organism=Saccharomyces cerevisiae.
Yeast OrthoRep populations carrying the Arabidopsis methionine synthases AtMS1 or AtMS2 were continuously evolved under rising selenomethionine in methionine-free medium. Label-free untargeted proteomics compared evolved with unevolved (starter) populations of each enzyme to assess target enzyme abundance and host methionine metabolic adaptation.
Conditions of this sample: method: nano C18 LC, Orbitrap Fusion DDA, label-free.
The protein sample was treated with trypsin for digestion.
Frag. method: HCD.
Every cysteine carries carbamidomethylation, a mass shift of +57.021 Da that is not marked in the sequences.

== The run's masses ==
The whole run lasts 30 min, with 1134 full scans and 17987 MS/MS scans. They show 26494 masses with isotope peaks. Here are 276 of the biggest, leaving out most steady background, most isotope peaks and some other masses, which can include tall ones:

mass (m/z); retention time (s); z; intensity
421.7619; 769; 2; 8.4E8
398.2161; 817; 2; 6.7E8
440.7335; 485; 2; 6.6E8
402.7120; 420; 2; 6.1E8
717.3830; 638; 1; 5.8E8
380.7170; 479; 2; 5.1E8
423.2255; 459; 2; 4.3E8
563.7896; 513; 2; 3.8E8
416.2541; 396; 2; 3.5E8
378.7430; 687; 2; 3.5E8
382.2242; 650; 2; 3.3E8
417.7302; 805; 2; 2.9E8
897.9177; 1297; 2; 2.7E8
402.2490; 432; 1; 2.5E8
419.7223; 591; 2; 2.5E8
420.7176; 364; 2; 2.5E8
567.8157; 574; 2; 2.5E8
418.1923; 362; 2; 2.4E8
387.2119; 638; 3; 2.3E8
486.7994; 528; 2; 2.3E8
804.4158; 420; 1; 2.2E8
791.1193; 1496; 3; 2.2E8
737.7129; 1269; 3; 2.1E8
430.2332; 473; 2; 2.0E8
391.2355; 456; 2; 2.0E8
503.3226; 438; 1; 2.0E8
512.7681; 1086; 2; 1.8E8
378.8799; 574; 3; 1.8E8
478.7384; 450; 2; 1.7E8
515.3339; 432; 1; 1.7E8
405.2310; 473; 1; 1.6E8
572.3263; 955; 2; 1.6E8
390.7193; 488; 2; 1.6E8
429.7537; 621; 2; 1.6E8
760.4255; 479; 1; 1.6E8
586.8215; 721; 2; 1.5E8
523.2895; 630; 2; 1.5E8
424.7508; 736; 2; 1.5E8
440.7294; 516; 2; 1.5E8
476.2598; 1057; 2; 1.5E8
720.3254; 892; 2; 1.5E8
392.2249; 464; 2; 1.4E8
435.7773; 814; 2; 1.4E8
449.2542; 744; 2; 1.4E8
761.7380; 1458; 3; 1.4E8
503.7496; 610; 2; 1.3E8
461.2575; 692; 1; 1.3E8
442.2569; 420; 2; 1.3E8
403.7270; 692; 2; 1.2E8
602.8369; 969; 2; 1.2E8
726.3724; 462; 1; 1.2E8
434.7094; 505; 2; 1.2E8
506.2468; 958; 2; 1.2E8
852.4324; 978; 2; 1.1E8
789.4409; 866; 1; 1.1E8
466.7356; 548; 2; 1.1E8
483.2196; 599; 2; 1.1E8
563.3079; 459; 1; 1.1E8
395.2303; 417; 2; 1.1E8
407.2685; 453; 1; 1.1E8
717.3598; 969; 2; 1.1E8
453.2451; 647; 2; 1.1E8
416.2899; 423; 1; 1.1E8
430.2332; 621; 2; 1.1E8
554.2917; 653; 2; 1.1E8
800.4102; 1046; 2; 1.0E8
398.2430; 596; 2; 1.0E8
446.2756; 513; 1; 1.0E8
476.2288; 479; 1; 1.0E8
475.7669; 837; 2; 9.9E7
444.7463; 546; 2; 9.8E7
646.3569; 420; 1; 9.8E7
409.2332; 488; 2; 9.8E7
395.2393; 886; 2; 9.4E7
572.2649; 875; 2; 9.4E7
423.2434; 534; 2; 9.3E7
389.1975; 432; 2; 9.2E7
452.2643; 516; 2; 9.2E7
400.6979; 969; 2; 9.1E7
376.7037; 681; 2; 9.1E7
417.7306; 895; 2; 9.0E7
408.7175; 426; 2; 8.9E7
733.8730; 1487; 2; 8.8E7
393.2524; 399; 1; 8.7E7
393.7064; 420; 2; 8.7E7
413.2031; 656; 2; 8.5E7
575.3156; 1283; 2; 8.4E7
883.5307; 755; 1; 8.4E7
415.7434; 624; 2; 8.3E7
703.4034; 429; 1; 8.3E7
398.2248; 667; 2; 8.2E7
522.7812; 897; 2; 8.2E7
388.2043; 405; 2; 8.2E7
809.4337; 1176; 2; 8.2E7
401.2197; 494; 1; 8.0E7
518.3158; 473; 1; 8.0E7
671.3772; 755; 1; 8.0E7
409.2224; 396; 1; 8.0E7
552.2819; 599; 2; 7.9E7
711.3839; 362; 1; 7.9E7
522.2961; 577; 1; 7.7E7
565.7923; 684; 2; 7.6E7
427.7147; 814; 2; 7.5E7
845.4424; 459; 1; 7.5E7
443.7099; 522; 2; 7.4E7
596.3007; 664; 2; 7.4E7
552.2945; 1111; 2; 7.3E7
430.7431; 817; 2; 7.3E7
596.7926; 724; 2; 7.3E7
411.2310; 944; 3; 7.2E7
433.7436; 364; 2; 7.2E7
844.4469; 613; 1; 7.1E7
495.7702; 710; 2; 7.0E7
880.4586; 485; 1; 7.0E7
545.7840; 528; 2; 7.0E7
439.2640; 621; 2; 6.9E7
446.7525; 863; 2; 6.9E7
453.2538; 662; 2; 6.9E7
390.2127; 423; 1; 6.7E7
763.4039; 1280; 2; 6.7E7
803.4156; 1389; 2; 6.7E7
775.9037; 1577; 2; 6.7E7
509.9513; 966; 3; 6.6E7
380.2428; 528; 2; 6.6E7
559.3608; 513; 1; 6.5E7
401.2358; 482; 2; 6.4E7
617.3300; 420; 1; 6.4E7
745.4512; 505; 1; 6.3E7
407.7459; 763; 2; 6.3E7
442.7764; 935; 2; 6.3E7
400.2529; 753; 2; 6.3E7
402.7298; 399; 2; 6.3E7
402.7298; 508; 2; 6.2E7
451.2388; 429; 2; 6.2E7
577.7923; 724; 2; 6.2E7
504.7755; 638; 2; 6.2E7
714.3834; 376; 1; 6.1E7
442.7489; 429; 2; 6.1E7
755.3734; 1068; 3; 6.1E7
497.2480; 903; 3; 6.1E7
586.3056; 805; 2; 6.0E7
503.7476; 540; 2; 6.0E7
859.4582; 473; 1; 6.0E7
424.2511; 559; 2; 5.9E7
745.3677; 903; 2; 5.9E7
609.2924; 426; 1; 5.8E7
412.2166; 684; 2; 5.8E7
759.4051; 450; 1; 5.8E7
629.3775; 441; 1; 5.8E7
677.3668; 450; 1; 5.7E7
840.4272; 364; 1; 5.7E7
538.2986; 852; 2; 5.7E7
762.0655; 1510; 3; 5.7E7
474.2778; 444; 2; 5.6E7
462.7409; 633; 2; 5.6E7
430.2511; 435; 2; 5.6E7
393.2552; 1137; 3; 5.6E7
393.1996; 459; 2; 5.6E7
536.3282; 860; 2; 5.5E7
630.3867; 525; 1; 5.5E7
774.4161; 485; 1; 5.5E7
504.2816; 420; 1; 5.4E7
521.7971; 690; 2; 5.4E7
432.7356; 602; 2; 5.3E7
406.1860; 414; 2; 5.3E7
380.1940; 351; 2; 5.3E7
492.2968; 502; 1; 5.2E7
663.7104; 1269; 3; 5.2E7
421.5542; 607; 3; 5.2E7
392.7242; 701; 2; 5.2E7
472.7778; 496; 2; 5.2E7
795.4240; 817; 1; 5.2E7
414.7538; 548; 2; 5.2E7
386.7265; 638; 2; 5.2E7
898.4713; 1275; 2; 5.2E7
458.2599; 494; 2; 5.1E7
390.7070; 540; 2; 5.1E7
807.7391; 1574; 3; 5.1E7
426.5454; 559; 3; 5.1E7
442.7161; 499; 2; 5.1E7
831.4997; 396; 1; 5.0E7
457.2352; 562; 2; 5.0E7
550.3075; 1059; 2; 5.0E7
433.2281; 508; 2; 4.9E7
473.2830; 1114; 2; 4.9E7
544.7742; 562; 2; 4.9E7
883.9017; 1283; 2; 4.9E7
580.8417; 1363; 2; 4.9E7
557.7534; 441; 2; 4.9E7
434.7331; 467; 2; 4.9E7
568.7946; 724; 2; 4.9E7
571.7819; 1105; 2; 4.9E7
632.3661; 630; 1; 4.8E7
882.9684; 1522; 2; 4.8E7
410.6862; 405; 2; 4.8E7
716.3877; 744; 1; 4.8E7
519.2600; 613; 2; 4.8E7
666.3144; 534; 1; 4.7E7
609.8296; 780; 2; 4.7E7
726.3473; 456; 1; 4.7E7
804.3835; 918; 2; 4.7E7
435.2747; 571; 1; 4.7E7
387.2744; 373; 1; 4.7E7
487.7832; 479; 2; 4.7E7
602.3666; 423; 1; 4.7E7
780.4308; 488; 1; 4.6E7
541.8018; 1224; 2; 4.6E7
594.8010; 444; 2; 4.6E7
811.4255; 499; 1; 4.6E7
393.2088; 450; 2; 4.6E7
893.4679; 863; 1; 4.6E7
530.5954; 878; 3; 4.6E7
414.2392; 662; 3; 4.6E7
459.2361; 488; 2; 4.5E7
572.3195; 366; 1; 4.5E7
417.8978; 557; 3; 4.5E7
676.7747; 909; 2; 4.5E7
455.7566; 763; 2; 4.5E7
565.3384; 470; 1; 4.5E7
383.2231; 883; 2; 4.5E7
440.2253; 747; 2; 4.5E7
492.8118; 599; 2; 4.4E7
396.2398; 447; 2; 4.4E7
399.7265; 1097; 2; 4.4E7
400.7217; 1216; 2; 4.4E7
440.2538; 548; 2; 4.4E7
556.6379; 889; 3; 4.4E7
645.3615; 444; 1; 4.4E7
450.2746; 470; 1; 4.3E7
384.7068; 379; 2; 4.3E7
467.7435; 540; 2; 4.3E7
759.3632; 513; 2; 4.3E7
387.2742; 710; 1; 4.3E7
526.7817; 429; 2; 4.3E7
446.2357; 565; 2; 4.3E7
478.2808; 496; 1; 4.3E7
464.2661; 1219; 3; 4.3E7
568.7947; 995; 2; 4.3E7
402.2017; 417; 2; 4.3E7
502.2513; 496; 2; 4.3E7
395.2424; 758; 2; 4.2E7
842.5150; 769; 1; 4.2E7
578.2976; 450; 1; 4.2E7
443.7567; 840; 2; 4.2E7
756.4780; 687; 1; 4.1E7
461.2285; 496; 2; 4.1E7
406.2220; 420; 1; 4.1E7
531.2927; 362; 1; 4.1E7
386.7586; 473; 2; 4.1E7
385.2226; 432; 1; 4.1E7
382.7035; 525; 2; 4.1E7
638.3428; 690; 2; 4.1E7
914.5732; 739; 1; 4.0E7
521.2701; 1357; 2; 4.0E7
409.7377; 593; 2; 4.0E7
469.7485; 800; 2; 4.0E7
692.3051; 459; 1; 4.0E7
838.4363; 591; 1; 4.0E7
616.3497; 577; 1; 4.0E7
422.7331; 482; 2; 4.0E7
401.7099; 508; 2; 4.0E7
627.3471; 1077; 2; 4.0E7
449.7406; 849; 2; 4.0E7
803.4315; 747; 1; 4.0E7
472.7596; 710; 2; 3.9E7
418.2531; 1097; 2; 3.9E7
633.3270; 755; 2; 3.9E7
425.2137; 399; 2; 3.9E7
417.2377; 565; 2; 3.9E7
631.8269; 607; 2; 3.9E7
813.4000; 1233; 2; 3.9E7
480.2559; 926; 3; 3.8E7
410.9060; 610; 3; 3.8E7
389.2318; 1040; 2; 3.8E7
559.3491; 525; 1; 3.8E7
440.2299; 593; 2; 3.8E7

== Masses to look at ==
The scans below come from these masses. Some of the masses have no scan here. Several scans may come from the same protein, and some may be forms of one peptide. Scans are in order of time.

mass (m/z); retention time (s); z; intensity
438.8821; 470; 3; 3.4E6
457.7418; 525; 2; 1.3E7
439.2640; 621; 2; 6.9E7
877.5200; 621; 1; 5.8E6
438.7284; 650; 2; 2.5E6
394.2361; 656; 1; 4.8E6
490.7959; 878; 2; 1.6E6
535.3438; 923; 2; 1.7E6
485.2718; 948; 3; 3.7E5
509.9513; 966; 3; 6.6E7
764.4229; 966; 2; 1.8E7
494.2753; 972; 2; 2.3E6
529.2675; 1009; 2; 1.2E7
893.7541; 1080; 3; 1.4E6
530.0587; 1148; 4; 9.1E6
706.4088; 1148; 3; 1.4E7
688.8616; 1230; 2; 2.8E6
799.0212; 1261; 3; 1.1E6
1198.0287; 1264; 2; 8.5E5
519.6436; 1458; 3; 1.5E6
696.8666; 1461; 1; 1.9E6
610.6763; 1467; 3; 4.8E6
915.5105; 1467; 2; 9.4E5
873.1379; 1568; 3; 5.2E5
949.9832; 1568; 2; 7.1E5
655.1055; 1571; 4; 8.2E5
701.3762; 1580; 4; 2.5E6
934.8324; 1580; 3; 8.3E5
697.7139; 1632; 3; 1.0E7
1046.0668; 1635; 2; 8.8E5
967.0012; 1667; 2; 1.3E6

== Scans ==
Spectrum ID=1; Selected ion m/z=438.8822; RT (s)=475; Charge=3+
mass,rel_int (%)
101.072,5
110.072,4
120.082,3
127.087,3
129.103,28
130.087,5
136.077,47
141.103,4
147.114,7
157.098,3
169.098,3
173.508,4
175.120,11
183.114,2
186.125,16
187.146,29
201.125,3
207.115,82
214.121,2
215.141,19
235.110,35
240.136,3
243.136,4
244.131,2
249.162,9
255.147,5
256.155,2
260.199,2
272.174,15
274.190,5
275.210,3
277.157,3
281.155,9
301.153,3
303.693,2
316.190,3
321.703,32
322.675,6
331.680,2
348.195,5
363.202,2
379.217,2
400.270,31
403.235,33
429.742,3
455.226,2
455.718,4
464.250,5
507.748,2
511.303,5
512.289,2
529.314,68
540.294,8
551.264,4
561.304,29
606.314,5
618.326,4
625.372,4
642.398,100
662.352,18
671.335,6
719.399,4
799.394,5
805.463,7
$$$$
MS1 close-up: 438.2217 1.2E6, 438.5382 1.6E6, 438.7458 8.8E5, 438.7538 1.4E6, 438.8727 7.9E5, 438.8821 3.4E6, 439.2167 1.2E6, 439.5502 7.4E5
Marked peaks: 175.120 (y1 +R), 274.190 (y2 +V), 403.235 (y3 +E), 540.294 (y4 +H), 671.335 (y5 +M), 799.394 (y6 +Q), 507.748 (y8 2+ +SQ), 551.264 (y9 2+ +S), 214.121 (b2 +NV), 301.153 (b3 +S), 455.226 (y7-H2O 2+), 455.718 (y7-NH3 2+), 186.125 (a2), 101.072 (immonium Q), 110.072 (immonium H)
Sequence: NVSSQQMHEVR
ID confidence: fairly high, 90%

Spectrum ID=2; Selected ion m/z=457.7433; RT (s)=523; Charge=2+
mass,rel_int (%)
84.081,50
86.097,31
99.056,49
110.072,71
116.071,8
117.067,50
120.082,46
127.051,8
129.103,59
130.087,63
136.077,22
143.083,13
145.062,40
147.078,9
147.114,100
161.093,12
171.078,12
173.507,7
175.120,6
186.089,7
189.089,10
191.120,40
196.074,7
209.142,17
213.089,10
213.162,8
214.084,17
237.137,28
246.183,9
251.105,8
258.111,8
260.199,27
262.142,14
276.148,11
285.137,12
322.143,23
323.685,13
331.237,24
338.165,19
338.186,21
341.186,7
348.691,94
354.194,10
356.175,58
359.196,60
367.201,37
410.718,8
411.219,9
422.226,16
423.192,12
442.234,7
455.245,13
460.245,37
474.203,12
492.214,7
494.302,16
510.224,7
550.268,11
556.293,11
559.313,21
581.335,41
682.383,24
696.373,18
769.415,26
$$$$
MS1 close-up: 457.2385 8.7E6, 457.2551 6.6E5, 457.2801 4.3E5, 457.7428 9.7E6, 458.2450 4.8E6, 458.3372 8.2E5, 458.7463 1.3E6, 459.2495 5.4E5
Marked peaks: 147.114 (y1 +K), 262.142 (y2 +D), 359.196 (y3 +P), 460.245 (y4 +T), 559.313 (y5 +V), 696.373 (y6 +H), 348.691 (y6 2+), 422.226 (y7 2+ +F), 356.175 (b3 +AFH), 455.245 (b4 +V), 556.293 (b5 +T), 129.103 (y1-H2O), 130.087 (y1-NH3), 341.186 (y3-H2O), 442.234 (y4-H2O), 338.165 (b3-H2O), 191.120 (a2), 209.142 (int(HV-CO)), 213.089 (int(PD)), 237.137 (int(HV)), 285.137 (int(FH)), 338.186 (int(HVT)), 84.081 (immonium K-NH3), 110.072 (immonium H), 120.082 (immonium F)
Sequence: AFHVTPDK
ID confidence: high, 99%

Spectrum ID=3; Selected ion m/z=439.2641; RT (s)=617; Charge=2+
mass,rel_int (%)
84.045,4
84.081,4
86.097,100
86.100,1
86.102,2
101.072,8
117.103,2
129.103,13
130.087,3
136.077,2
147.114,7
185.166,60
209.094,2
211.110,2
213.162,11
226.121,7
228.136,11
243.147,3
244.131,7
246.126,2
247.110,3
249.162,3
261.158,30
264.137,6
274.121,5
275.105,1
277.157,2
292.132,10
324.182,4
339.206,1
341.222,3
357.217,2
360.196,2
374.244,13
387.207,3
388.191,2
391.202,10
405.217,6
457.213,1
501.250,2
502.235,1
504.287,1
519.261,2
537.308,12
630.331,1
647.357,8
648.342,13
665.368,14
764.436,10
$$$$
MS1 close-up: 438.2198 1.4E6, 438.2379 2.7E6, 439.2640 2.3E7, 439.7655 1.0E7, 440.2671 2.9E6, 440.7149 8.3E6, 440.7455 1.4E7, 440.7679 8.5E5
Marked peaks: 147.114 (y1 +K), 261.158 (y2 +N), 374.244 (y3 +I), 537.308 (y4 +Y), 665.368 (y5 +Q), 764.436 (y6 +V), 213.162 (b2 +IV), 341.222 (b3 +Q), 504.287 (b4 +Y), 129.103 (y1-H2O), 130.087 (y1-NH3), 243.147 (y2-H2O), 244.131 (y2-NH3), 357.217 (y3-NH3), 648.342 (y5-NH3), 185.166 (a2), 228.136 (int(VQ)), 249.162 (int(YI-CO)), 264.137 (int(QY-CO)), 277.157 (int(YI)), 292.132 (int(QY)), 391.202 (int(VQY)), 405.217 (int(QYI)), 519.261 (int(QYIN)), 84.045 (immonium Q-NH3), 84.081 (immonium K-NH3), 86.097 (immonium L/I), 101.072 (immonium Q), 136.077 (immonium Y)
Sequence: IVQYINK
ID confidence: high, 99%

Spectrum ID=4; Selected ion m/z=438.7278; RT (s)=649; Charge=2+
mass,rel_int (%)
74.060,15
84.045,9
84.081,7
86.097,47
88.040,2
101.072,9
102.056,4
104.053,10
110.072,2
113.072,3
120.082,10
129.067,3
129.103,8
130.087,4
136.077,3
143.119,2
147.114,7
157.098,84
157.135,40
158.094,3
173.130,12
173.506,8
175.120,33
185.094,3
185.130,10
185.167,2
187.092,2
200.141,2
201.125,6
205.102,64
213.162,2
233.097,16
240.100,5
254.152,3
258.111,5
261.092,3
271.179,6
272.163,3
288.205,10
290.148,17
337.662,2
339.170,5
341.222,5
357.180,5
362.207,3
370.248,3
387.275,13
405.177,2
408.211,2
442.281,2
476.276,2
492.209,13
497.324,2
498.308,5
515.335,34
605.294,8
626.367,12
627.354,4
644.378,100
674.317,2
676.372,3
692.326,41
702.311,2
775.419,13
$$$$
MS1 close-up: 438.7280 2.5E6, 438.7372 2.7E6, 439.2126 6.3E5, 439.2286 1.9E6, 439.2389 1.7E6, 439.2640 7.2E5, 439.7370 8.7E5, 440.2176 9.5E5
Marked peaks: 175.120 (y1 +R), 290.148 (y2 +D), 405.177 (y3 +D), 492.209 (y4 +S), 605.294 (y5 +L), 692.326 (y6 +S), 185.130 (b2 +AL), 272.163 (b3 +S), 158.094 (y1-NH3), 674.317 (y6-H2O), 337.662 (y6-H2O 2+), 254.152 (b3-H2O), 157.135 (a2), 86.097 (immonium L/I), 88.040 (immonium D)
Sequence: ALSLSDDR
ID confidence: high, 99%

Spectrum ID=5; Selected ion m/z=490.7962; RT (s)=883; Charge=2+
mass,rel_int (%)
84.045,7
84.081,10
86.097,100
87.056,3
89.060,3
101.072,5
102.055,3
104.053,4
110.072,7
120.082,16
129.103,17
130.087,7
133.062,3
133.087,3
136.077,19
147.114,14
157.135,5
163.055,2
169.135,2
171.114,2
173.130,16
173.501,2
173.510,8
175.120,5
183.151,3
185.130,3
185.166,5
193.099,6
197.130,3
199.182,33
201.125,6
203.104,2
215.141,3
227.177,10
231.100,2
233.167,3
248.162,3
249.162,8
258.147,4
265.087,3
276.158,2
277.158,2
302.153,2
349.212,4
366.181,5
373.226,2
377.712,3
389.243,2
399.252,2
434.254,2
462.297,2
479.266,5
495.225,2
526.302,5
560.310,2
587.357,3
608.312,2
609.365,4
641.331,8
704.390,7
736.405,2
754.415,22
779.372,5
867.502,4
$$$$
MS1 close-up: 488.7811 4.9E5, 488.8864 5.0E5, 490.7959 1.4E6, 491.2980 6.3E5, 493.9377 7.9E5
Marked peaks: 147.114 (y1 +K), 276.158 (y2 +E), 389.243 (y3 +L), 526.302 (y4 +H), 641.331 (y5 +D), 754.415 (y6 +I), 377.712 (y6 2+), 867.502 (y7 +L), 434.254 (y7 2+), 227.177 (b2 +LL), 129.103 (y1-H2O), 130.087 (y1-NH3), 258.147 (y2-H2O), 736.405 (y6-H2O), 199.182 (a2), 366.181 (int(IDH)), 479.266 (int(LIDH)), 495.225 (int(DHLE)), 84.045 (immonium E-H2O), 84.081 (immonium K-NH3), 86.097 (immonium L/I), 102.055 (immonium E), 110.072 (immonium H)
Sequence: LLIDHLEK
ID confidence: high, 99%

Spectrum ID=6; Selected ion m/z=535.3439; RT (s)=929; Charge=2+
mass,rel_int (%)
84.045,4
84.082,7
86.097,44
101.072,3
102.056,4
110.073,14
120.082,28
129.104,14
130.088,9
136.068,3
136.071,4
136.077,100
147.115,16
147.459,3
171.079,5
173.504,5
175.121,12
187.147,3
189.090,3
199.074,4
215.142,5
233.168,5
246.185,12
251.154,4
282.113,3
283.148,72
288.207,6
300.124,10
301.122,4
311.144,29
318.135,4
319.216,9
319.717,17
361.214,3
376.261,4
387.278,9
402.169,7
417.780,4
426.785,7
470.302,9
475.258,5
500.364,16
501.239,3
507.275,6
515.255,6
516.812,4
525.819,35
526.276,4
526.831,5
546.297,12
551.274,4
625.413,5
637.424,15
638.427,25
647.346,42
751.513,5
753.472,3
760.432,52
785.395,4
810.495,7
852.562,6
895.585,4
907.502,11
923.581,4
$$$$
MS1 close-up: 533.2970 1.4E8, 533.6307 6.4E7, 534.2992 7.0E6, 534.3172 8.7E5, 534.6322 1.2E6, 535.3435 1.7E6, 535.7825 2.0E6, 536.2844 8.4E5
Marked peaks: 147.115 (y1 +K), 625.413 (b5), 753.472 (b6 +Q), 810.495 (b7 +G), 923.581 (b8 +L), 129.104 (y1-H2O), 130.088 (y1-NH3), 895.585 (a8), 526.831 (precursor-NH3 2+), 84.045 (immonium E-H2O), 84.082 (immonium K-NH3), 86.097 (immonium L/I), 101.072 (immonium Q), 102.056 (immonium E)
Sequence: RIEIIQGLK
ID confidence: fairly high, 90%

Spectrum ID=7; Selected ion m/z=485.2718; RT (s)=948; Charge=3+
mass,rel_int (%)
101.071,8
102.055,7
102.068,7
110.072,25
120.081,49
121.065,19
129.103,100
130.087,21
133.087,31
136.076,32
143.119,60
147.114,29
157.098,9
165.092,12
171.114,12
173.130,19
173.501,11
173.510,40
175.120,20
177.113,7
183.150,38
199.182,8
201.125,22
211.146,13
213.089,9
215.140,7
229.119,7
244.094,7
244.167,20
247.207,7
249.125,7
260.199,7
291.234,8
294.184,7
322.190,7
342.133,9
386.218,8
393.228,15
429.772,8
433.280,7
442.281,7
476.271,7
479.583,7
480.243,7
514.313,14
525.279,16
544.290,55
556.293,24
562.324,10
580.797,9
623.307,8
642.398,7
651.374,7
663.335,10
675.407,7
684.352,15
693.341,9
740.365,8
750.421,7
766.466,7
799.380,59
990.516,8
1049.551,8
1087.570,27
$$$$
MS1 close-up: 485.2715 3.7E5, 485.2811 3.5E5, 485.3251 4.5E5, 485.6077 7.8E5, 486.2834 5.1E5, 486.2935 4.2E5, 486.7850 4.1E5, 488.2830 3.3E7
Marked peaks: 147.114 (y1 +K), 433.280 (y4 +ASK), 562.324 (y5 +E), 675.407 (y6 +L), 990.516 (y9 +DEA), 1087.570 (y10 +P), 544.290 (y10 2+), 157.098 (b2 +GV), 130.087 (y1-NH3), 129.103 (a2), 342.133 (int(PDE)), 623.307 (int(PLPDEA)), 102.055 (immonium E)
Sequence: GVPLPDEALEASKK
ID confidence: high, 99%

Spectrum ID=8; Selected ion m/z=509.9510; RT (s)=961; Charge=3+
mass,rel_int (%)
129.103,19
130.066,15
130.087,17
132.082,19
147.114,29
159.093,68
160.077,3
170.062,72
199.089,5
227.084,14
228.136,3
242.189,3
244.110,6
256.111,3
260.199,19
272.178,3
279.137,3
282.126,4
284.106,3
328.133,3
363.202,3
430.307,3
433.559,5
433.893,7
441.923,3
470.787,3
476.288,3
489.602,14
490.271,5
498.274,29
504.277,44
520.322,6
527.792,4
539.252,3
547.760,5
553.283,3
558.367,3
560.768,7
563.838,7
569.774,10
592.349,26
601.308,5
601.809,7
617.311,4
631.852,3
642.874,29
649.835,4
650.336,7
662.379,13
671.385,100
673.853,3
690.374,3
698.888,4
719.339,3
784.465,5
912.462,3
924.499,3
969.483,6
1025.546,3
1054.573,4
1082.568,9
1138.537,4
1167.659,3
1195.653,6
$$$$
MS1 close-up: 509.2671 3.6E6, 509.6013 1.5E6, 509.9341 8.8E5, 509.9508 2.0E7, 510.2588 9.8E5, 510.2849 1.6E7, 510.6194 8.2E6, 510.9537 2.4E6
Marked peaks: 147.114 (y1 +K), 260.199 (y2 +L), 430.307 (y4 +GL), 558.367 (y5 +Q), 784.465 (y7 +PE), 470.787 (y8 2+ +R), 520.322 (y9 2+ +V), 563.838 (y10 2+ +S), 592.349 (y11 2+ +G), 642.874 (y12 2+ +T), 671.385 (y13 2+ +G), 244.110 (b2 +WG), 129.103 (y1-H2O), 130.087 (y1-NH3), 242.189 (y2-H2O), 662.379 (y13-H2O 2+), 1138.537 (b11-NH3), 569.774 (b11-NH3 2+), 504.277 (precursor-NH3 3+), 159.093 (immonium W)
Sequence: WGTGSVRPEQGLLK
ID confidence: high, 99%

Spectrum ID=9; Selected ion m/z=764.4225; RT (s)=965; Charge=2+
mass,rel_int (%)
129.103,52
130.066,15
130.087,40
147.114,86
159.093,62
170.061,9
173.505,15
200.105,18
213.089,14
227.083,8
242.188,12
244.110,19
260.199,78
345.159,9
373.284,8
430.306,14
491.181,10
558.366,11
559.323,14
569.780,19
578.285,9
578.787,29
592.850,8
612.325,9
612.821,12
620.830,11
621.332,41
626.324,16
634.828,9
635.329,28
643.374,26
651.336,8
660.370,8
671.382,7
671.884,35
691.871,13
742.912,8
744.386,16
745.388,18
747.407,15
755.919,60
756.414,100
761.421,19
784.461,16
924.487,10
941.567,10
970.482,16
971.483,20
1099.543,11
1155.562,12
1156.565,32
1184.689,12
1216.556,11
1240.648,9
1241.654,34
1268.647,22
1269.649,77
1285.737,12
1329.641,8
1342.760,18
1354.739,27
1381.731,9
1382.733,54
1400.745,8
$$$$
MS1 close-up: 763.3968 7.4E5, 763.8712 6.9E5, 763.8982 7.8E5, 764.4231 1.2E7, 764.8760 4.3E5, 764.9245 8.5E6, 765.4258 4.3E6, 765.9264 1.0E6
Same neutral mass as scan 8, in a different charge state and at about the same time. Recurring here: that scan's b2, y1, y2, y4, y5, y7 and y13 2+.
Marked peaks: 147.114 (y1 +K), 260.199 (y2 +L), 373.284 (y3 +L), 430.306 (y4 +G), 558.366 (y5 +Q), 784.461 (y7 +PE), 671.382 (y13 2+), 244.110 (b2 +WG), 345.159 (b3 +T), 744.386 (b7), 970.482 (b9 +PE), 1155.562 (b11 +QG), 578.285 (b11 2+), 1268.647 (b12 +L), 634.828 (b12 2+), 1381.731 (b13 +L), 129.103 (y1-H2O), 130.087 (y1-NH3), 242.188 (y2-H2O), 1240.648 (a12), 159.093 (immonium W)
Sequence: WGTGSVRPEQGLLK
ID confidence: high, 99%

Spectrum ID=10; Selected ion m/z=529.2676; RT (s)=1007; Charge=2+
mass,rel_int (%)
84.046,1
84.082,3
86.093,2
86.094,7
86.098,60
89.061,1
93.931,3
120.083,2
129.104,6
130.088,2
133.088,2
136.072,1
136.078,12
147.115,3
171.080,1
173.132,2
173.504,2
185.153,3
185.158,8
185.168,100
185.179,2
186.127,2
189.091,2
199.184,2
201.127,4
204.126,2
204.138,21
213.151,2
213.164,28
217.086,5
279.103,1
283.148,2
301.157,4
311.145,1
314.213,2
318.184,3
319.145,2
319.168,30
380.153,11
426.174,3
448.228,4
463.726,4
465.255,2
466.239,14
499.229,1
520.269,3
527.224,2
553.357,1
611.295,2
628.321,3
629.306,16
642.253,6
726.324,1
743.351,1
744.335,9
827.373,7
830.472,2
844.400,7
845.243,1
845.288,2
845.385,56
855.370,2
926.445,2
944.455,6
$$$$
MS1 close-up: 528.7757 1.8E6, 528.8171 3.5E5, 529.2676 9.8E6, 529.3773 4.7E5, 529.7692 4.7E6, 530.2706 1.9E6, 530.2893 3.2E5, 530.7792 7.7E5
Marked peaks: 147.115 (y1 +K), 130.088 (y1-NH3), 84.046 (immonium E-H2O), 84.082 (immonium K-NH3), 86.098 (immonium L/I), 136.078 (immonium Y)
Sequence: YNLDIYEK
ID confidence: low, 60%

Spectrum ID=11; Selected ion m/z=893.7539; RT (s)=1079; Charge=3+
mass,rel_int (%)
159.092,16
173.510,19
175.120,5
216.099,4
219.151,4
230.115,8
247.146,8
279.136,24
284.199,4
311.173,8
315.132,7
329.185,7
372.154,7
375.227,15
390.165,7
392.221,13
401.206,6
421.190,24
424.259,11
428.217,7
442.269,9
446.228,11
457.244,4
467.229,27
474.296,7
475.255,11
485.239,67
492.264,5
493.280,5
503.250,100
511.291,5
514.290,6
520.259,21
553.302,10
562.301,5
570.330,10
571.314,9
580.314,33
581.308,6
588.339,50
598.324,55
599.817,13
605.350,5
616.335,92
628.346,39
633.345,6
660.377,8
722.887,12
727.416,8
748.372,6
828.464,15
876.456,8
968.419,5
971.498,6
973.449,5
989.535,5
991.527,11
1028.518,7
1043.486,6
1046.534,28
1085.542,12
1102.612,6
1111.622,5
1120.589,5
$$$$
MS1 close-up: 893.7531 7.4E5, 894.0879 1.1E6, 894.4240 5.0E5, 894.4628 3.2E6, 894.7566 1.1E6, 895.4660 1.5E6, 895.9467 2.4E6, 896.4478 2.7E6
Marked peaks: 175.120 (y1 +R), 628.346 (y5), 727.416 (y6 +V), 828.464 (y7 +T), 991.527 (y8 +Y), 1043.486 (b10), 968.419 (b17-NH3 2+), 159.092 (immonium W)
Sequence: RKEDDGDGVAWDSEQYTVPEVQR
ID confidence: fairly high, 90%

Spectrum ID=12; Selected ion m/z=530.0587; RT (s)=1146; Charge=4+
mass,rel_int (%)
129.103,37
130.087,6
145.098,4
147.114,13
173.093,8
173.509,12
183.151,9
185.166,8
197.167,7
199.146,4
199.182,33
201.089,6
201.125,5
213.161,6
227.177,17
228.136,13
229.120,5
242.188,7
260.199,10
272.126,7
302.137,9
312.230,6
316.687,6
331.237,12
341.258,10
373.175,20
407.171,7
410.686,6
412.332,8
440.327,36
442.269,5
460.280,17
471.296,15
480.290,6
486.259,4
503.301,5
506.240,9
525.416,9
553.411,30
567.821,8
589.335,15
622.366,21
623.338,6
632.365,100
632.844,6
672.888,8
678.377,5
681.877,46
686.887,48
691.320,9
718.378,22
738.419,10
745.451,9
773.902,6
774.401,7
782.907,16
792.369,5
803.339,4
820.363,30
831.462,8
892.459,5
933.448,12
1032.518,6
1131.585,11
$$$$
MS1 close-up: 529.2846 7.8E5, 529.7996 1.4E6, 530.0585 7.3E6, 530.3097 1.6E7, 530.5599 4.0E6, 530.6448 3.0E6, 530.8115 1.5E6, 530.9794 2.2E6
Marked peaks: 147.114 (y1 +K), 260.199 (y2 +I), 331.237 (y3 +A), 460.280 (y4 +E), 632.365 (y6 +TA), 316.687 (y6 2+), 745.451 (y7 +I), 782.907 (y15 2+), 242.188 (b2 +KI), 341.258 (b3 +V), 440.327 (b4 +V), 553.411 (b5 +L), 480.290 (b9 2+), 622.366 (b12 2+ +VGQ), 686.887 (b13 2+ +E), 129.103 (y1-H2O), 130.087 (y1-NH3), 442.269 (y4-H2O), 773.902 (y15-H2O 2+), 774.401 (y15-NH3 2+), 678.377 (b13-NH3 2+), 412.332 (a4), 525.416 (a5), 145.098 (int(TA-CO)), 173.093 (int(TA)), 185.166 (int(IV-CO)), 199.146 (int(VV)), 201.089 (int(AE)), 213.161 (int(IV)), 272.126 (int(AEA)), 302.137 (int(TAE)), 312.230 (int(IVV)), 373.175 (int(TAEA)), 407.171 (int(PGDH)), 506.240 (int(PGDHV))
Sequence: KIVVLPGDHVGQEITAEAIK
ID confidence: high, 99%

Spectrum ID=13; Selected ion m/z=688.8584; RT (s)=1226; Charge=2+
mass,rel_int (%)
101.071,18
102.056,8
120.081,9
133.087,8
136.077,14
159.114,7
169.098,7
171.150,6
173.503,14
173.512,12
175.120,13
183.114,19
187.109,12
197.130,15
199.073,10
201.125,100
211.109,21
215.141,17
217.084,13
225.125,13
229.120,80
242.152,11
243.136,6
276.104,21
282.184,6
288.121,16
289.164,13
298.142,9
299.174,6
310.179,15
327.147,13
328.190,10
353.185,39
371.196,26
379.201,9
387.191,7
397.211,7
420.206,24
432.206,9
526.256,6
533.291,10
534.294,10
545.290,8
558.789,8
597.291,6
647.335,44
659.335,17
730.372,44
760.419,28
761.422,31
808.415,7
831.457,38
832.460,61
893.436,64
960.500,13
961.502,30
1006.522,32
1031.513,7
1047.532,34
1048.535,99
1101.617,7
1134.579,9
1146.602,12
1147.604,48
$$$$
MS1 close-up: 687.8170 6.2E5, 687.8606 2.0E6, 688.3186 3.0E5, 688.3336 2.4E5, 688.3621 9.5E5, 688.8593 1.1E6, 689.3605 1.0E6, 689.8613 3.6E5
Marked peaks: 276.104 (y2 +PC), 432.206 (y3 +R), 545.290 (y4 +L), 659.335 (y5 +N), 730.372 (y6 +A), 893.436 (y7 +Y), 1006.522 (y8 +L), 1134.579 (y9 +Q), 243.136 (b2 +EL), 371.196 (b3 +Q), 1101.617 (b9), 225.125 (b2-H2O), 353.185 (b3-H2O), 102.056 (a1), 215.141 (a2), 299.174 (int(ANL)), 101.071 (immonium Q), 136.077 (immonium Y)
Sequence: ELQLYANLRPC
ID confidence: high, 99%

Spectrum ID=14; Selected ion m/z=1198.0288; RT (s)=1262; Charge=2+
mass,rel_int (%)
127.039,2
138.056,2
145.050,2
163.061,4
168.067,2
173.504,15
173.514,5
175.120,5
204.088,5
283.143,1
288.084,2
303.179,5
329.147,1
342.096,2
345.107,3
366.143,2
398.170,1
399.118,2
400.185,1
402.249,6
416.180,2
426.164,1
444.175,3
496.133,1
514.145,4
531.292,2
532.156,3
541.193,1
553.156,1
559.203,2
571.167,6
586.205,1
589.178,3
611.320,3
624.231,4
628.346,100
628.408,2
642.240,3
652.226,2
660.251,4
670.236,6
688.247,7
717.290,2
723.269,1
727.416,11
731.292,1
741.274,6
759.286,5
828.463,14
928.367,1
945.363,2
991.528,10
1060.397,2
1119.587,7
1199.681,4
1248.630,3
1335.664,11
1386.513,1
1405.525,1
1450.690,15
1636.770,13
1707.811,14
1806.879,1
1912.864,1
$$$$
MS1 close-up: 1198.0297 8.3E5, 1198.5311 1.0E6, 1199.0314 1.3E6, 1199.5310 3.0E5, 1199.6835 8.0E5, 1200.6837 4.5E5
Against scan 11, this peptide measures about 284.20 Da lighter. The peaks in common include scan 11's y1, y5, y6, y7 and y8. Shifted by that mass: that scan's b10 to 759.286 (b8 here).
Marked peaks: 175.120 (y1 +R), 303.179 (y2 +Q), 402.249 (y3 +V), 531.292 (y4 +E), 628.346 (y5 +P), 727.416 (y6 +V), 828.463 (y7 +T), 991.528 (y8 +Y), 1119.587 (y9 +Q), 1248.630 (y10 +E), 1335.664 (y11 +S), 1450.690 (y12 +D), 1636.770 (y13 +W), 1707.811 (y14 +A), 1806.879 (y15 +V), 532.156 (b5), 589.178 (b6 +G), 688.247 (b7 +V), 759.286 (b8 +A), 945.363 (b9 +W), 1060.397 (b10 +D), 611.320 (y5-NH3), 342.096 (b3-H2O), 399.118 (b4-H2O), 514.145 (b5-H2O), 571.167 (b6-H2O), 670.236 (b7-H2O), 741.274 (b8-H2O), 1386.513 (b13-H2O), 660.251 (a7), 731.292 (a8), 288.084 (int(DDG)), 329.147 (int(GDGV)), 345.107 (int(DGDG))
Sequence: EDDGDGVAWDSEQYTVPEVQR
ID confidence: high, 99%

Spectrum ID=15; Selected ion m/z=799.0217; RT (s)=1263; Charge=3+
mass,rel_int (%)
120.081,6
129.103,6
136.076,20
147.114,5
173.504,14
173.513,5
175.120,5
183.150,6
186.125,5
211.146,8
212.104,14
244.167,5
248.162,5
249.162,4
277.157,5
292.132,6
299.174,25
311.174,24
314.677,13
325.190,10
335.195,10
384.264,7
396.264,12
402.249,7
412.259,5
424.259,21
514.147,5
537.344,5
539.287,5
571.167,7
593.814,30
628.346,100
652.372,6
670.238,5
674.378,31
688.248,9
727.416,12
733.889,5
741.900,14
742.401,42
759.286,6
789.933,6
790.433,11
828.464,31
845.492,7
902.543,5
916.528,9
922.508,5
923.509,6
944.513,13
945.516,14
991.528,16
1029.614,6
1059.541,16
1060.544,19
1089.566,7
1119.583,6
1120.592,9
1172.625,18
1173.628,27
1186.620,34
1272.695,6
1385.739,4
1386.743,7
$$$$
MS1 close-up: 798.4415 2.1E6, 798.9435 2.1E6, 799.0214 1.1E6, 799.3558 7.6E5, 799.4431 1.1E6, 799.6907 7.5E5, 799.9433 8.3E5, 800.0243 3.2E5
The same neutral mass as scan 14, in a different charge state and at about the same time. Shared peaks include that scan's b8, y1, y3, y5, y6, y7, y8 and y9.
Marked peaks: 175.120 (y1 +R), 402.249 (y3 +VQ), 628.346 (y5 +PE), 314.677 (y5 2+), 727.416 (y6 +V), 828.464 (y7 +T), 991.528 (y8 +Y), 1119.583 (y9 +Q), 688.248 (b7), 759.286 (b8 +A), 514.147 (b5-H2O), 571.167 (b6-H2O), 670.238 (b7-H2O), 136.076 (immonium Y)
Sequence: EDDGDGVAWDSEQYTVPEVQR
ID confidence: fairly high, 90%

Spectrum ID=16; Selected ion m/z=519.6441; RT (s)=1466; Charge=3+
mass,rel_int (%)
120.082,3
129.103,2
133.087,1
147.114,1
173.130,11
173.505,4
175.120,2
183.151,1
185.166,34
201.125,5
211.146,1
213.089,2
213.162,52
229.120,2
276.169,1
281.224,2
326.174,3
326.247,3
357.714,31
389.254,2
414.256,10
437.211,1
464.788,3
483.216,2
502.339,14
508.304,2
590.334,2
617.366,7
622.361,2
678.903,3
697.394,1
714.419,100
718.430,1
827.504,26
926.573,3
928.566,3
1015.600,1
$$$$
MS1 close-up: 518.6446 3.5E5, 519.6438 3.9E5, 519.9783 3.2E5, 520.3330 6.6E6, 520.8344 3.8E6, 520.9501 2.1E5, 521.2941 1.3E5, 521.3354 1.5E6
Marked peaks: 147.114 (y1 +K), 590.334 (y5), 718.430 (y6 +K), 928.566 (y8 +PI), 464.788 (y8 2+), 1015.600 (y9 +S), 508.304 (y9 2+), 622.361 (y11 2+ +DL), 678.903 (y12 2+ +L), 201.125 (b2 +SL), 129.103 (y1-H2O), 697.394 (b13-NH3 2+), 173.130 (a2), 120.082 (immonium F)
Sequence: SLLDLSPIKPQFAK
ID confidence: fairly high, 90%

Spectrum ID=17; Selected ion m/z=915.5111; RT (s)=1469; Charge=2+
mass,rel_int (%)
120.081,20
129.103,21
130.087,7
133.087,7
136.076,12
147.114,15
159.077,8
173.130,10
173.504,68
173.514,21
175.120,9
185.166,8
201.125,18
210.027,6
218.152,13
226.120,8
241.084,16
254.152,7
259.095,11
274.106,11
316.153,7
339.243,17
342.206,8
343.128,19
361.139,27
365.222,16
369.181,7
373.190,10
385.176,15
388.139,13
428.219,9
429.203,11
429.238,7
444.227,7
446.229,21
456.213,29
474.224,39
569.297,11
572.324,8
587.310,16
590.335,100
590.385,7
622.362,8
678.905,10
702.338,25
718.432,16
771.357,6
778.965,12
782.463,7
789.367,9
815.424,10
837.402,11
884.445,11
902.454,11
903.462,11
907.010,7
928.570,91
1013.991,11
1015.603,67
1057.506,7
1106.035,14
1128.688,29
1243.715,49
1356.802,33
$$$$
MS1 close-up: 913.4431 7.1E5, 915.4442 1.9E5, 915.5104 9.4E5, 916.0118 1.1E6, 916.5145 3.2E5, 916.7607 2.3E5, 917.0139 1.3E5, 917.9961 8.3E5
Compared with scan 16, this peptide measures about 273.10 Da heavier. Recurring here: scan 16's y1, y5, y6, y8, y9, y11 2+ and y12 2+. Moved by the same mass: that scan's b2 to 474.224 (b5 here).
Marked peaks: 147.114 (y1 +K), 218.152 (y2 +A), 365.222 (y3 +F), 590.335 (y5 +PQ), 718.432 (y6 +K), 928.570 (y8 +PI), 1015.603 (y9 +S), 1128.688 (y10 +L), 1243.715 (y11 +D), 622.362 (y11 2+), 1356.802 (y12 +L), 678.905 (y12 2+), 778.965 (y14 2+ +SL), 159.077 (b2 +AS), 274.106 (b3 +D), 361.139 (b4 +S), 474.224 (b5 +L), 587.310 (b6 +L), 702.338 (b7 +D), 815.424 (b8 +L), 902.454 (b9 +S), 129.103 (y1-H2O), 130.087 (y1-NH3), 201.125 (y2-NH3), 343.128 (b4-H2O), 456.213 (b5-H2O), 569.297 (b6-H2O), 884.445 (b9-H2O), 446.229 (a5), 226.120 (int(PQ)), 316.153 (int(DSL)), 339.243 (int(PIK)), 342.206 (int(LLD)), 373.190 (int(PQF)), 429.238 (int(DSLL)), 444.227 (int(PQFA)), 120.081 (immonium F), 903.462 (b9 iso1)
Sequence: ASDSLLDLSPIKPQFAK
ID confidence: high, 99%

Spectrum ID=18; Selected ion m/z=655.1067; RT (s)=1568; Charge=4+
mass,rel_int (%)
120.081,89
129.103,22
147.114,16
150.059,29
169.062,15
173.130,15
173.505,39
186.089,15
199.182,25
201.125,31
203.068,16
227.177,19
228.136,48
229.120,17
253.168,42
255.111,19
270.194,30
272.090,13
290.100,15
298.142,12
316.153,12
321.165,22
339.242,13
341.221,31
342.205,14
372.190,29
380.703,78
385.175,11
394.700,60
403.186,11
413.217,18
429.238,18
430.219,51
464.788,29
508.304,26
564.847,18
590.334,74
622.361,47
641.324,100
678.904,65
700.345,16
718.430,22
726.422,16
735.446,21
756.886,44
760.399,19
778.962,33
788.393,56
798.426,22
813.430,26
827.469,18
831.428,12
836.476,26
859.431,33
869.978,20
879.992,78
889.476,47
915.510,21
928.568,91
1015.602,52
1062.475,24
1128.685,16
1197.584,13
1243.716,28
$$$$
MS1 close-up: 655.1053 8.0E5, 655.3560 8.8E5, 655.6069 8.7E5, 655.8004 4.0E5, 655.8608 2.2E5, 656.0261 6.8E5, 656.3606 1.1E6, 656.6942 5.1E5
Compared with scan 17, the neutral mass is about 787.39 Da heavier. Recurring here: scan 17's y6, y8, y9, y10, y11, y11 2+, y12 2+ and y14 2+.
Marked peaks: 147.114 (y1 +K), 590.334 (y5), 718.430 (y6 +K), 928.568 (y8 +PI), 464.788 (y8 2+), 1015.602 (y9 +S), 508.304 (y9 2+), 1128.685 (y10 +L), 564.847 (y10 2+), 1243.716 (y11 +D), 622.361 (y11 2+), 678.904 (y12 2+ +L), 735.446 (y13 2+ +L), 778.962 (y14 2+ +S), 836.476 (y15 2+ +D), 879.992 (y16 2+ +S), 915.510 (y17 2+ +A), 270.194 (b2 +LR), 641.324 (b5 +PCN), 321.165 (b5 2+), 788.393 (b6 +F), 394.700 (b6 2+), 859.431 (b7 +A), 430.219 (b7 2+), 129.103 (y1-H2O), 201.125 (y2-NH3), 827.469 (y15-H2O 2+), 253.168 (b2-NH3), 760.399 (a6), 199.182 (int(LL-CO)), 203.068 (int(SD)), 227.177 (int(LL)), 229.120 (int(LD)), 272.090 (int(SDS-H2O)), 290.100 (int(SDS)), 298.142 (int(DSL-H2O)), 316.153 (int(DSL)), 339.242 (int(PIK)), 342.205 (int(LLD)), 403.186 (int(SDSL)), 429.238 (int(DSLL)), 120.081 (immonium F)
Sequence: LRPCNFASDSLLDLSPIKPQFAK
ID confidence: high, 99%

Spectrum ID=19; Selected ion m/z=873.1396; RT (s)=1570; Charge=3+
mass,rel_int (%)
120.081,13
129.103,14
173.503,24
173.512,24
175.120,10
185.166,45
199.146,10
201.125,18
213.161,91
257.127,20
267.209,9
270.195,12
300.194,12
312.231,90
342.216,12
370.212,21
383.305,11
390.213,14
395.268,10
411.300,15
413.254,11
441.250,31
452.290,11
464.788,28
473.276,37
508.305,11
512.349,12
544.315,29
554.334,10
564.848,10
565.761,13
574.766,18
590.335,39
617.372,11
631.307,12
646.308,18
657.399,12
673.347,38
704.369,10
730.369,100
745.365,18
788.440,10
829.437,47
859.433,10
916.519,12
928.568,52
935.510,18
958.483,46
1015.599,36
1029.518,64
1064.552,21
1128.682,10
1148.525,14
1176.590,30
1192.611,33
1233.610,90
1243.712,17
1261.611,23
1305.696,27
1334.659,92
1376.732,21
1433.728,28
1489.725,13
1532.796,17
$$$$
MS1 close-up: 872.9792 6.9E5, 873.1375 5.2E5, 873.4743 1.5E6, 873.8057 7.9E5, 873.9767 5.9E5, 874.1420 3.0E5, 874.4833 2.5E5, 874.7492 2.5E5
The same neutral mass as scan 18, in a different charge state and at about the same time. The peaks in common include that scan's y5, y8, y8 2+, y9, y9 2+, y10, y10 2+ and y11.
Marked peaks: 590.335 (y5), 928.568 (y8 +PIK), 464.788 (y8 2+), 1015.599 (y9 +S), 508.305 (y9 2+), 1128.682 (y10 +L), 564.848 (y10 2+), 1243.712 (y11 +D), 270.195 (b2 +LR), 859.433 (b7), 1148.525 (b10 +SDS), 574.766 (b10 2+), 1261.611 (b11 +L), 631.307 (b11 2+), 1489.725 (b13 +LD), 745.365 (b13 2+), 129.103 (y1-H2O), 201.125 (y2-NH3), 175.120 (b3-H2O 2+), 565.761 (b10-H2O 2+), 1233.610 (a11), 120.081 (immonium F)
Sequence: LRPCNFASDSLLDLSPIKPQFAK
ID confidence: fairly high, 90%

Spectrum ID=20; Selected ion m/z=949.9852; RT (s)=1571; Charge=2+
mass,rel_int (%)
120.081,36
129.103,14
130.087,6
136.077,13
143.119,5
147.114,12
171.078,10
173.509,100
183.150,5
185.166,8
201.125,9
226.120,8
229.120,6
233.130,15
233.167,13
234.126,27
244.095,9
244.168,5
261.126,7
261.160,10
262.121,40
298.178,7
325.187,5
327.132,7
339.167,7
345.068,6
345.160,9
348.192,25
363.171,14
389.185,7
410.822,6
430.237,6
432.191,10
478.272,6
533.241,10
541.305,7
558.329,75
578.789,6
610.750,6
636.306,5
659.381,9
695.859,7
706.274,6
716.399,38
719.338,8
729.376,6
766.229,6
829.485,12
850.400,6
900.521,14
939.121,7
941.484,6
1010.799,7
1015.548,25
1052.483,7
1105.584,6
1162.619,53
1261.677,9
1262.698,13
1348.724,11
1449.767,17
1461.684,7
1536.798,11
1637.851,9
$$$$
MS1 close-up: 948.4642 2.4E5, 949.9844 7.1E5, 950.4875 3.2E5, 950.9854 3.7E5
Marked peaks: 147.114 (y1 +K), 261.160 (y2 +N), 348.192 (y3 +S), 558.329 (y5 +PL), 659.381 (y6 +T), 716.399 (y7 +G), 829.485 (y8 +L), 900.521 (y9 +A), 1015.548 (y10 +D), 1162.619 (y11 +F), 1261.677 (y12 +V), 1348.724 (y13 +S), 1449.767 (y14 +T), 1536.798 (y15 +S), 1637.851 (y16 +T), 262.121 (b2 +NF), 363.171 (b3 +T), 129.103 (y1-H2O), 130.087 (y1-NH3), 541.305 (y5-NH3), 345.160 (b3-H2O), 432.191 (b4-H2O), 533.241 (b5-H2O), 719.338 (b7-H2O), 1052.483 (b10-H2O), 234.126 (a2), 201.125 (int(LS)), 298.178 (int(PLS)), 120.081 (immonium F)
Sequence: NFTSTSVFDALGTPLSNK
ID confidence: high, 99%

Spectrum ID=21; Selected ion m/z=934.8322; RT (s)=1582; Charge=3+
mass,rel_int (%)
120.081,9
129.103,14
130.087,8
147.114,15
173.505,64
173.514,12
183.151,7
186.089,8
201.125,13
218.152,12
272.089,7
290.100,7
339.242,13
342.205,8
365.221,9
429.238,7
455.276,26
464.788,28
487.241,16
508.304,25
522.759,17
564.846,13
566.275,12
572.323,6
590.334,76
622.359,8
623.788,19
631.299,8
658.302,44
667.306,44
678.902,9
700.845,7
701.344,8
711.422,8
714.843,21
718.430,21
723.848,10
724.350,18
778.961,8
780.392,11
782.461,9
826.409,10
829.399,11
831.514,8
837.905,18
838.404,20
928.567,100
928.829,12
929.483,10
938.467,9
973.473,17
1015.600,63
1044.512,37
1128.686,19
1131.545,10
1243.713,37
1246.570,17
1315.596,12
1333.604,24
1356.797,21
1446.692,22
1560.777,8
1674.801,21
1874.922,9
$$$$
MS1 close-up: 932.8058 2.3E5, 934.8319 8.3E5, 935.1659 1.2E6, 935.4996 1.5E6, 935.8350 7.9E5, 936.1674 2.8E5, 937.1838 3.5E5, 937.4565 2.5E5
Against scan 18, the neutral mass is about 185.08 Da heavier. Recurring here: scan 18's y9, y9 2+, y10, y10 2+, y11, y11 2+, y12 2+ and y14 2+. Moved by the same mass, divided by the ion's charge: scan 18's b2 to 455.276 (b4 here), b5 to 826.409 (b7 here), b6 to 973.473 (b8 here), b6 2+ to 487.241 (b8 2+ here), b7 to 1044.512 (b9 here).
Marked peaks: 147.114 (y1 +K), 218.152 (y2 +A), 365.221 (y3 +F), 590.334 (y5 +PQ), 718.430 (y6 +K), 831.514 (y7 +I), 928.567 (y8 +P), 464.788 (y8 2+), 1015.600 (y9 +S), 508.304 (y9 2+), 1128.686 (y10 +L), 564.846 (y10 2+), 1243.713 (y11 +D), 622.359 (y11 2+), 1356.797 (y12 +L), 678.902 (y12 2+), 778.961 (y14 2+ +SL), 186.089 (b2 +AN), 455.276 (b4 +LR), 826.409 (b7 +PCN), 973.473 (b8 +F), 487.241 (b8 2+), 1044.512 (b9 +A), 522.759 (b9 2+), 1131.545 (b10 +S), 566.275 (b10 2+), 1246.570 (b11 +D), 623.788 (b11 2+), 1333.604 (b12 +S), 667.306 (b12 2+), 1446.692 (b13 +L), 723.848 (b13 2+), 780.392 (b14 2+ +L), 1674.801 (b15 +D), 837.905 (b15 2+), 1874.922 (b17 +LS), 129.103 (y1-H2O), 130.087 (y1-NH3), 201.125 (y2-NH3), 1315.596 (b12-H2O), 658.302 (b12-H2O 2+), 714.843 (b13-H2O 2+), 829.399 (b15-NH3 2+), 928.829 (precursor-H2O 3+), 272.089 (int(SDS-H2O)), 290.100 (int(SDS)), 339.242 (int(PIK)), 342.205 (int(LLD)), 429.238 (int(DSLL)), 711.422 (int(PIKPQF)), 120.081 (immonium F), 838.404 (b15 2+ iso1)
Sequence: ANLRPCNFASDSLLDLSPIKPQFAK
ID confidence: high, 99%

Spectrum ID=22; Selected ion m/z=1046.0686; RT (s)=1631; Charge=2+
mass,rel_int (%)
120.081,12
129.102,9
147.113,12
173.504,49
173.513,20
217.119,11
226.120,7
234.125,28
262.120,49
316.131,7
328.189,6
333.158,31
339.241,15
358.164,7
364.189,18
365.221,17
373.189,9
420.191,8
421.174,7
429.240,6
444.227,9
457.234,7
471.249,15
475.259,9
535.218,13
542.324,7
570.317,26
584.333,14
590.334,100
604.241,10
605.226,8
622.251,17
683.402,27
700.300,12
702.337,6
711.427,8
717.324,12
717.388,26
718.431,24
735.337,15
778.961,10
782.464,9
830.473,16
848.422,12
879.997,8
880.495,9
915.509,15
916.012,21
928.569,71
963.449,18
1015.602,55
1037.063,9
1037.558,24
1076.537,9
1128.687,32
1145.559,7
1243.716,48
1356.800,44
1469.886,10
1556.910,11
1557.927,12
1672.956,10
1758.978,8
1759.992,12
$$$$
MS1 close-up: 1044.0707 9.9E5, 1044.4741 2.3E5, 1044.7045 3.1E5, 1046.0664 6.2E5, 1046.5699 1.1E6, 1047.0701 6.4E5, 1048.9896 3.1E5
Relative to scan 17, this peptide measures about 261.11 Da heavier. The peaks in common include scan 17's y5, y6, y8, y9, y10, y11, y12 and y14 2+. Moved by the same mass: that scan's b2 to 420.191 (b4 here), b3 to 535.218 (b5 here), b4 to 622.251 (b6 here), b5 to 735.337 (b7 here), b6 to 848.422 (b8 here).
Marked peaks: 147.113 (y1 +K), 365.221 (y3 +FA), 590.334 (y5 +PQ), 718.431 (y6 +K), 928.569 (y8 +PI), 1015.602 (y9 +S), 1128.687 (y10 +L), 1243.716 (y11 +D), 1356.800 (y12 +L), 1469.886 (y13 +L), 1556.910 (y14 +S), 778.961 (y14 2+), 1758.978 (y16 +SD), 879.997 (y16 2+), 915.509 (y17 2+ +A), 262.120 (b2 +NF), 333.158 (b3 +A), 420.191 (b4 +S), 535.218 (b5 +D), 622.251 (b6 +S), 735.337 (b7 +L), 848.422 (b8 +L), 963.449 (b9 +D), 1076.537 (b10 +L), 129.102 (y1-H2O), 316.131 (b3-NH3), 604.241 (b6-H2O), 605.226 (b6-NH3), 717.324 (b7-H2O), 1145.559 (b11-H2O), 234.125 (a2), 1037.063 (precursor-H2O 2+), 1037.558 (precursor-NH3 2+), 226.120 (int(PQ)), 339.241 (int(PIK)), 373.189 (int(PQF)), 421.174 (int(FASD)), 429.240 (int(DSLL)), 444.227 (int(PQFA)), 711.427 (int(PIKPQF)), 120.081 (immonium F), 880.495 (y16 2+ iso1), 916.012 (y17 2+ iso1), 1759.992 (y16 iso1)
Sequence: NFASDSLLDLSPIKPQFAK
ID confidence: high, 99%

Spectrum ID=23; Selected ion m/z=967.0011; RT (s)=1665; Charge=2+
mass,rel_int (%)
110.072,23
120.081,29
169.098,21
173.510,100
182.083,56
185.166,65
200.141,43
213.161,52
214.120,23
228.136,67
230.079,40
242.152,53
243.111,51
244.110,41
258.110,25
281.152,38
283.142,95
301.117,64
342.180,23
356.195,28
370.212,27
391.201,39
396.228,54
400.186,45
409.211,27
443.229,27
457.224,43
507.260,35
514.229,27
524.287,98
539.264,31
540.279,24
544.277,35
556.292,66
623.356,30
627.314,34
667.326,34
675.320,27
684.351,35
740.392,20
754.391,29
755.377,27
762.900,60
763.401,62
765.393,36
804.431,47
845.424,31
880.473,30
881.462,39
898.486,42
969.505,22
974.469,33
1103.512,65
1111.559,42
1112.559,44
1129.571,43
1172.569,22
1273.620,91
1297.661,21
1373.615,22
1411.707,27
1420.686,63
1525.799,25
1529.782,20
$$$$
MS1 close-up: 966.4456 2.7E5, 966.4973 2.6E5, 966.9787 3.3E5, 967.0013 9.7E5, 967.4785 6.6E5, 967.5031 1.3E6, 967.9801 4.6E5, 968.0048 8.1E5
Marked peaks: 182.083 (y1 +Y), 281.152 (y2 +V), 409.211 (y3 +Q), 804.431 (y7), 244.110 (b2 +WG), 457.224 (b4 +VN), 556.292 (b5 +V), 684.351 (b6 +Q), 898.486 (b8 +TL), 1129.571 (b11 +SGS), 1297.661 (b13 +PA), 1411.707 (b14 +N), 391.201 (y3-H2O), 539.264 (b5-NH3), 667.326 (b6-NH3), 880.473 (b8-H2O), 881.462 (b8-NH3), 1111.559 (b11-H2O), 283.142 (int(PAN)), 342.180 (int(NVQ)), 356.195 (int(NLQ)), 370.212 (int(GVNV)), 396.228 (int(PANL)), 443.229 (int(NVQT)), 524.287 (int(PANLQ)), 623.356 (int(PANLQV)), 1112.559 (b11-H2O iso1)
Sequence: WGVNVQTLSGSPANLQVY
ID confidence: high, 99%

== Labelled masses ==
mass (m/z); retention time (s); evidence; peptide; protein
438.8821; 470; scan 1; NVSSQQMHEVR; RPP0
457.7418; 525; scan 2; AFHVTPDK; SHM2
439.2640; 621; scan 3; IVQYINK; SHM2
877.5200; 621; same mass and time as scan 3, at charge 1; IVQYINK; SHM2
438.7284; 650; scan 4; ALSLSDDR; GFA1
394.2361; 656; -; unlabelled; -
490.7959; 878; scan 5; LLIDHLEK; SAC1
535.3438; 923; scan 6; RIEIIQGLK; GFA1
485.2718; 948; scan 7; GVPLPDEALEASKK; LEU2
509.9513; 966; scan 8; WGTGSVRPEQGLLK; LEU2
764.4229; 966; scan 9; WGTGSVRPEQGLLK; LEU2
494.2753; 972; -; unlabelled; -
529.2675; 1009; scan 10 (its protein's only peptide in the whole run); YNLDIYEK (uncertain); CMP2, if the peptide is right (rests on one peptide)
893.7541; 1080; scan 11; RKEDDGDGVAWDSEQYTVPEVQR; LEU2
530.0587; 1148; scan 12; KIVVLPGDHVGQEITAEAIK; LEU2
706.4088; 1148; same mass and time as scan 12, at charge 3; KIVVLPGDHVGQEITAEAIK; LEU2
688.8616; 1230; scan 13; ELQLYANLRPC; LEU2
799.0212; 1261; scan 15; EDDGDGVAWDSEQYTVPEVQR; LEU2
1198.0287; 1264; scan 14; EDDGDGVAWDSEQYTVPEVQR; LEU2
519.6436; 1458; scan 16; SLLDLSPIKPQFAK; LEU2
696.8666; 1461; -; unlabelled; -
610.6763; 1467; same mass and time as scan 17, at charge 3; ASDSLLDLSPIKPQFAK; LEU2
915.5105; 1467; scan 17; ASDSLLDLSPIKPQFAK; LEU2
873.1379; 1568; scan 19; LRPCNFASDSLLDLSPIKPQFAK; LEU2
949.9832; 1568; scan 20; NFTSTSVFDALGTPLSNK; SHM2
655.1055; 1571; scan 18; LRPCNFASDSLLDLSPIKPQFAK; LEU2
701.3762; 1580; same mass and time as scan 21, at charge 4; ANLRPCNFASDSLLDLSPIKPQFAK; LEU2
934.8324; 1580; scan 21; ANLRPCNFASDSLLDLSPIKPQFAK; LEU2
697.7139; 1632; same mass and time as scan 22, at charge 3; NFASDSLLDLSPIKPQFAK; LEU2
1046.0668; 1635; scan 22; NFASDSLLDLSPIKPQFAK; LEU2
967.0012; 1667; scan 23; WGVNVQTLSGSPANLQVY; SHM2

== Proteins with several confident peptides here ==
- Scans 2, 3, 20 and 23: 4 peptides of Serine hydroxymethyltransferase, cytosolic (SHM2, P37291). These scans cover residues 46-63, 94-119 and 412-418 of its 469 residues.
- Scans 4 and 6: 2 peptides of Glutamine--fructose-6-phosphate aminotransferase [isomerizing] (GFA1, P14742). These scans cover residues 520-527 and 534-542 of its 717 residues.
- Scans 7, 8, 9, 11, 12, 13, 14, 15, 16, 17, 18, 19, 21 and 22: 11 peptides of 3-isopropylmalate dehydrogenase (LEU2, P04173). These scans cover residues 6-25, 55-68, 82-95, 99-128 and 147-169 of its 364 residues.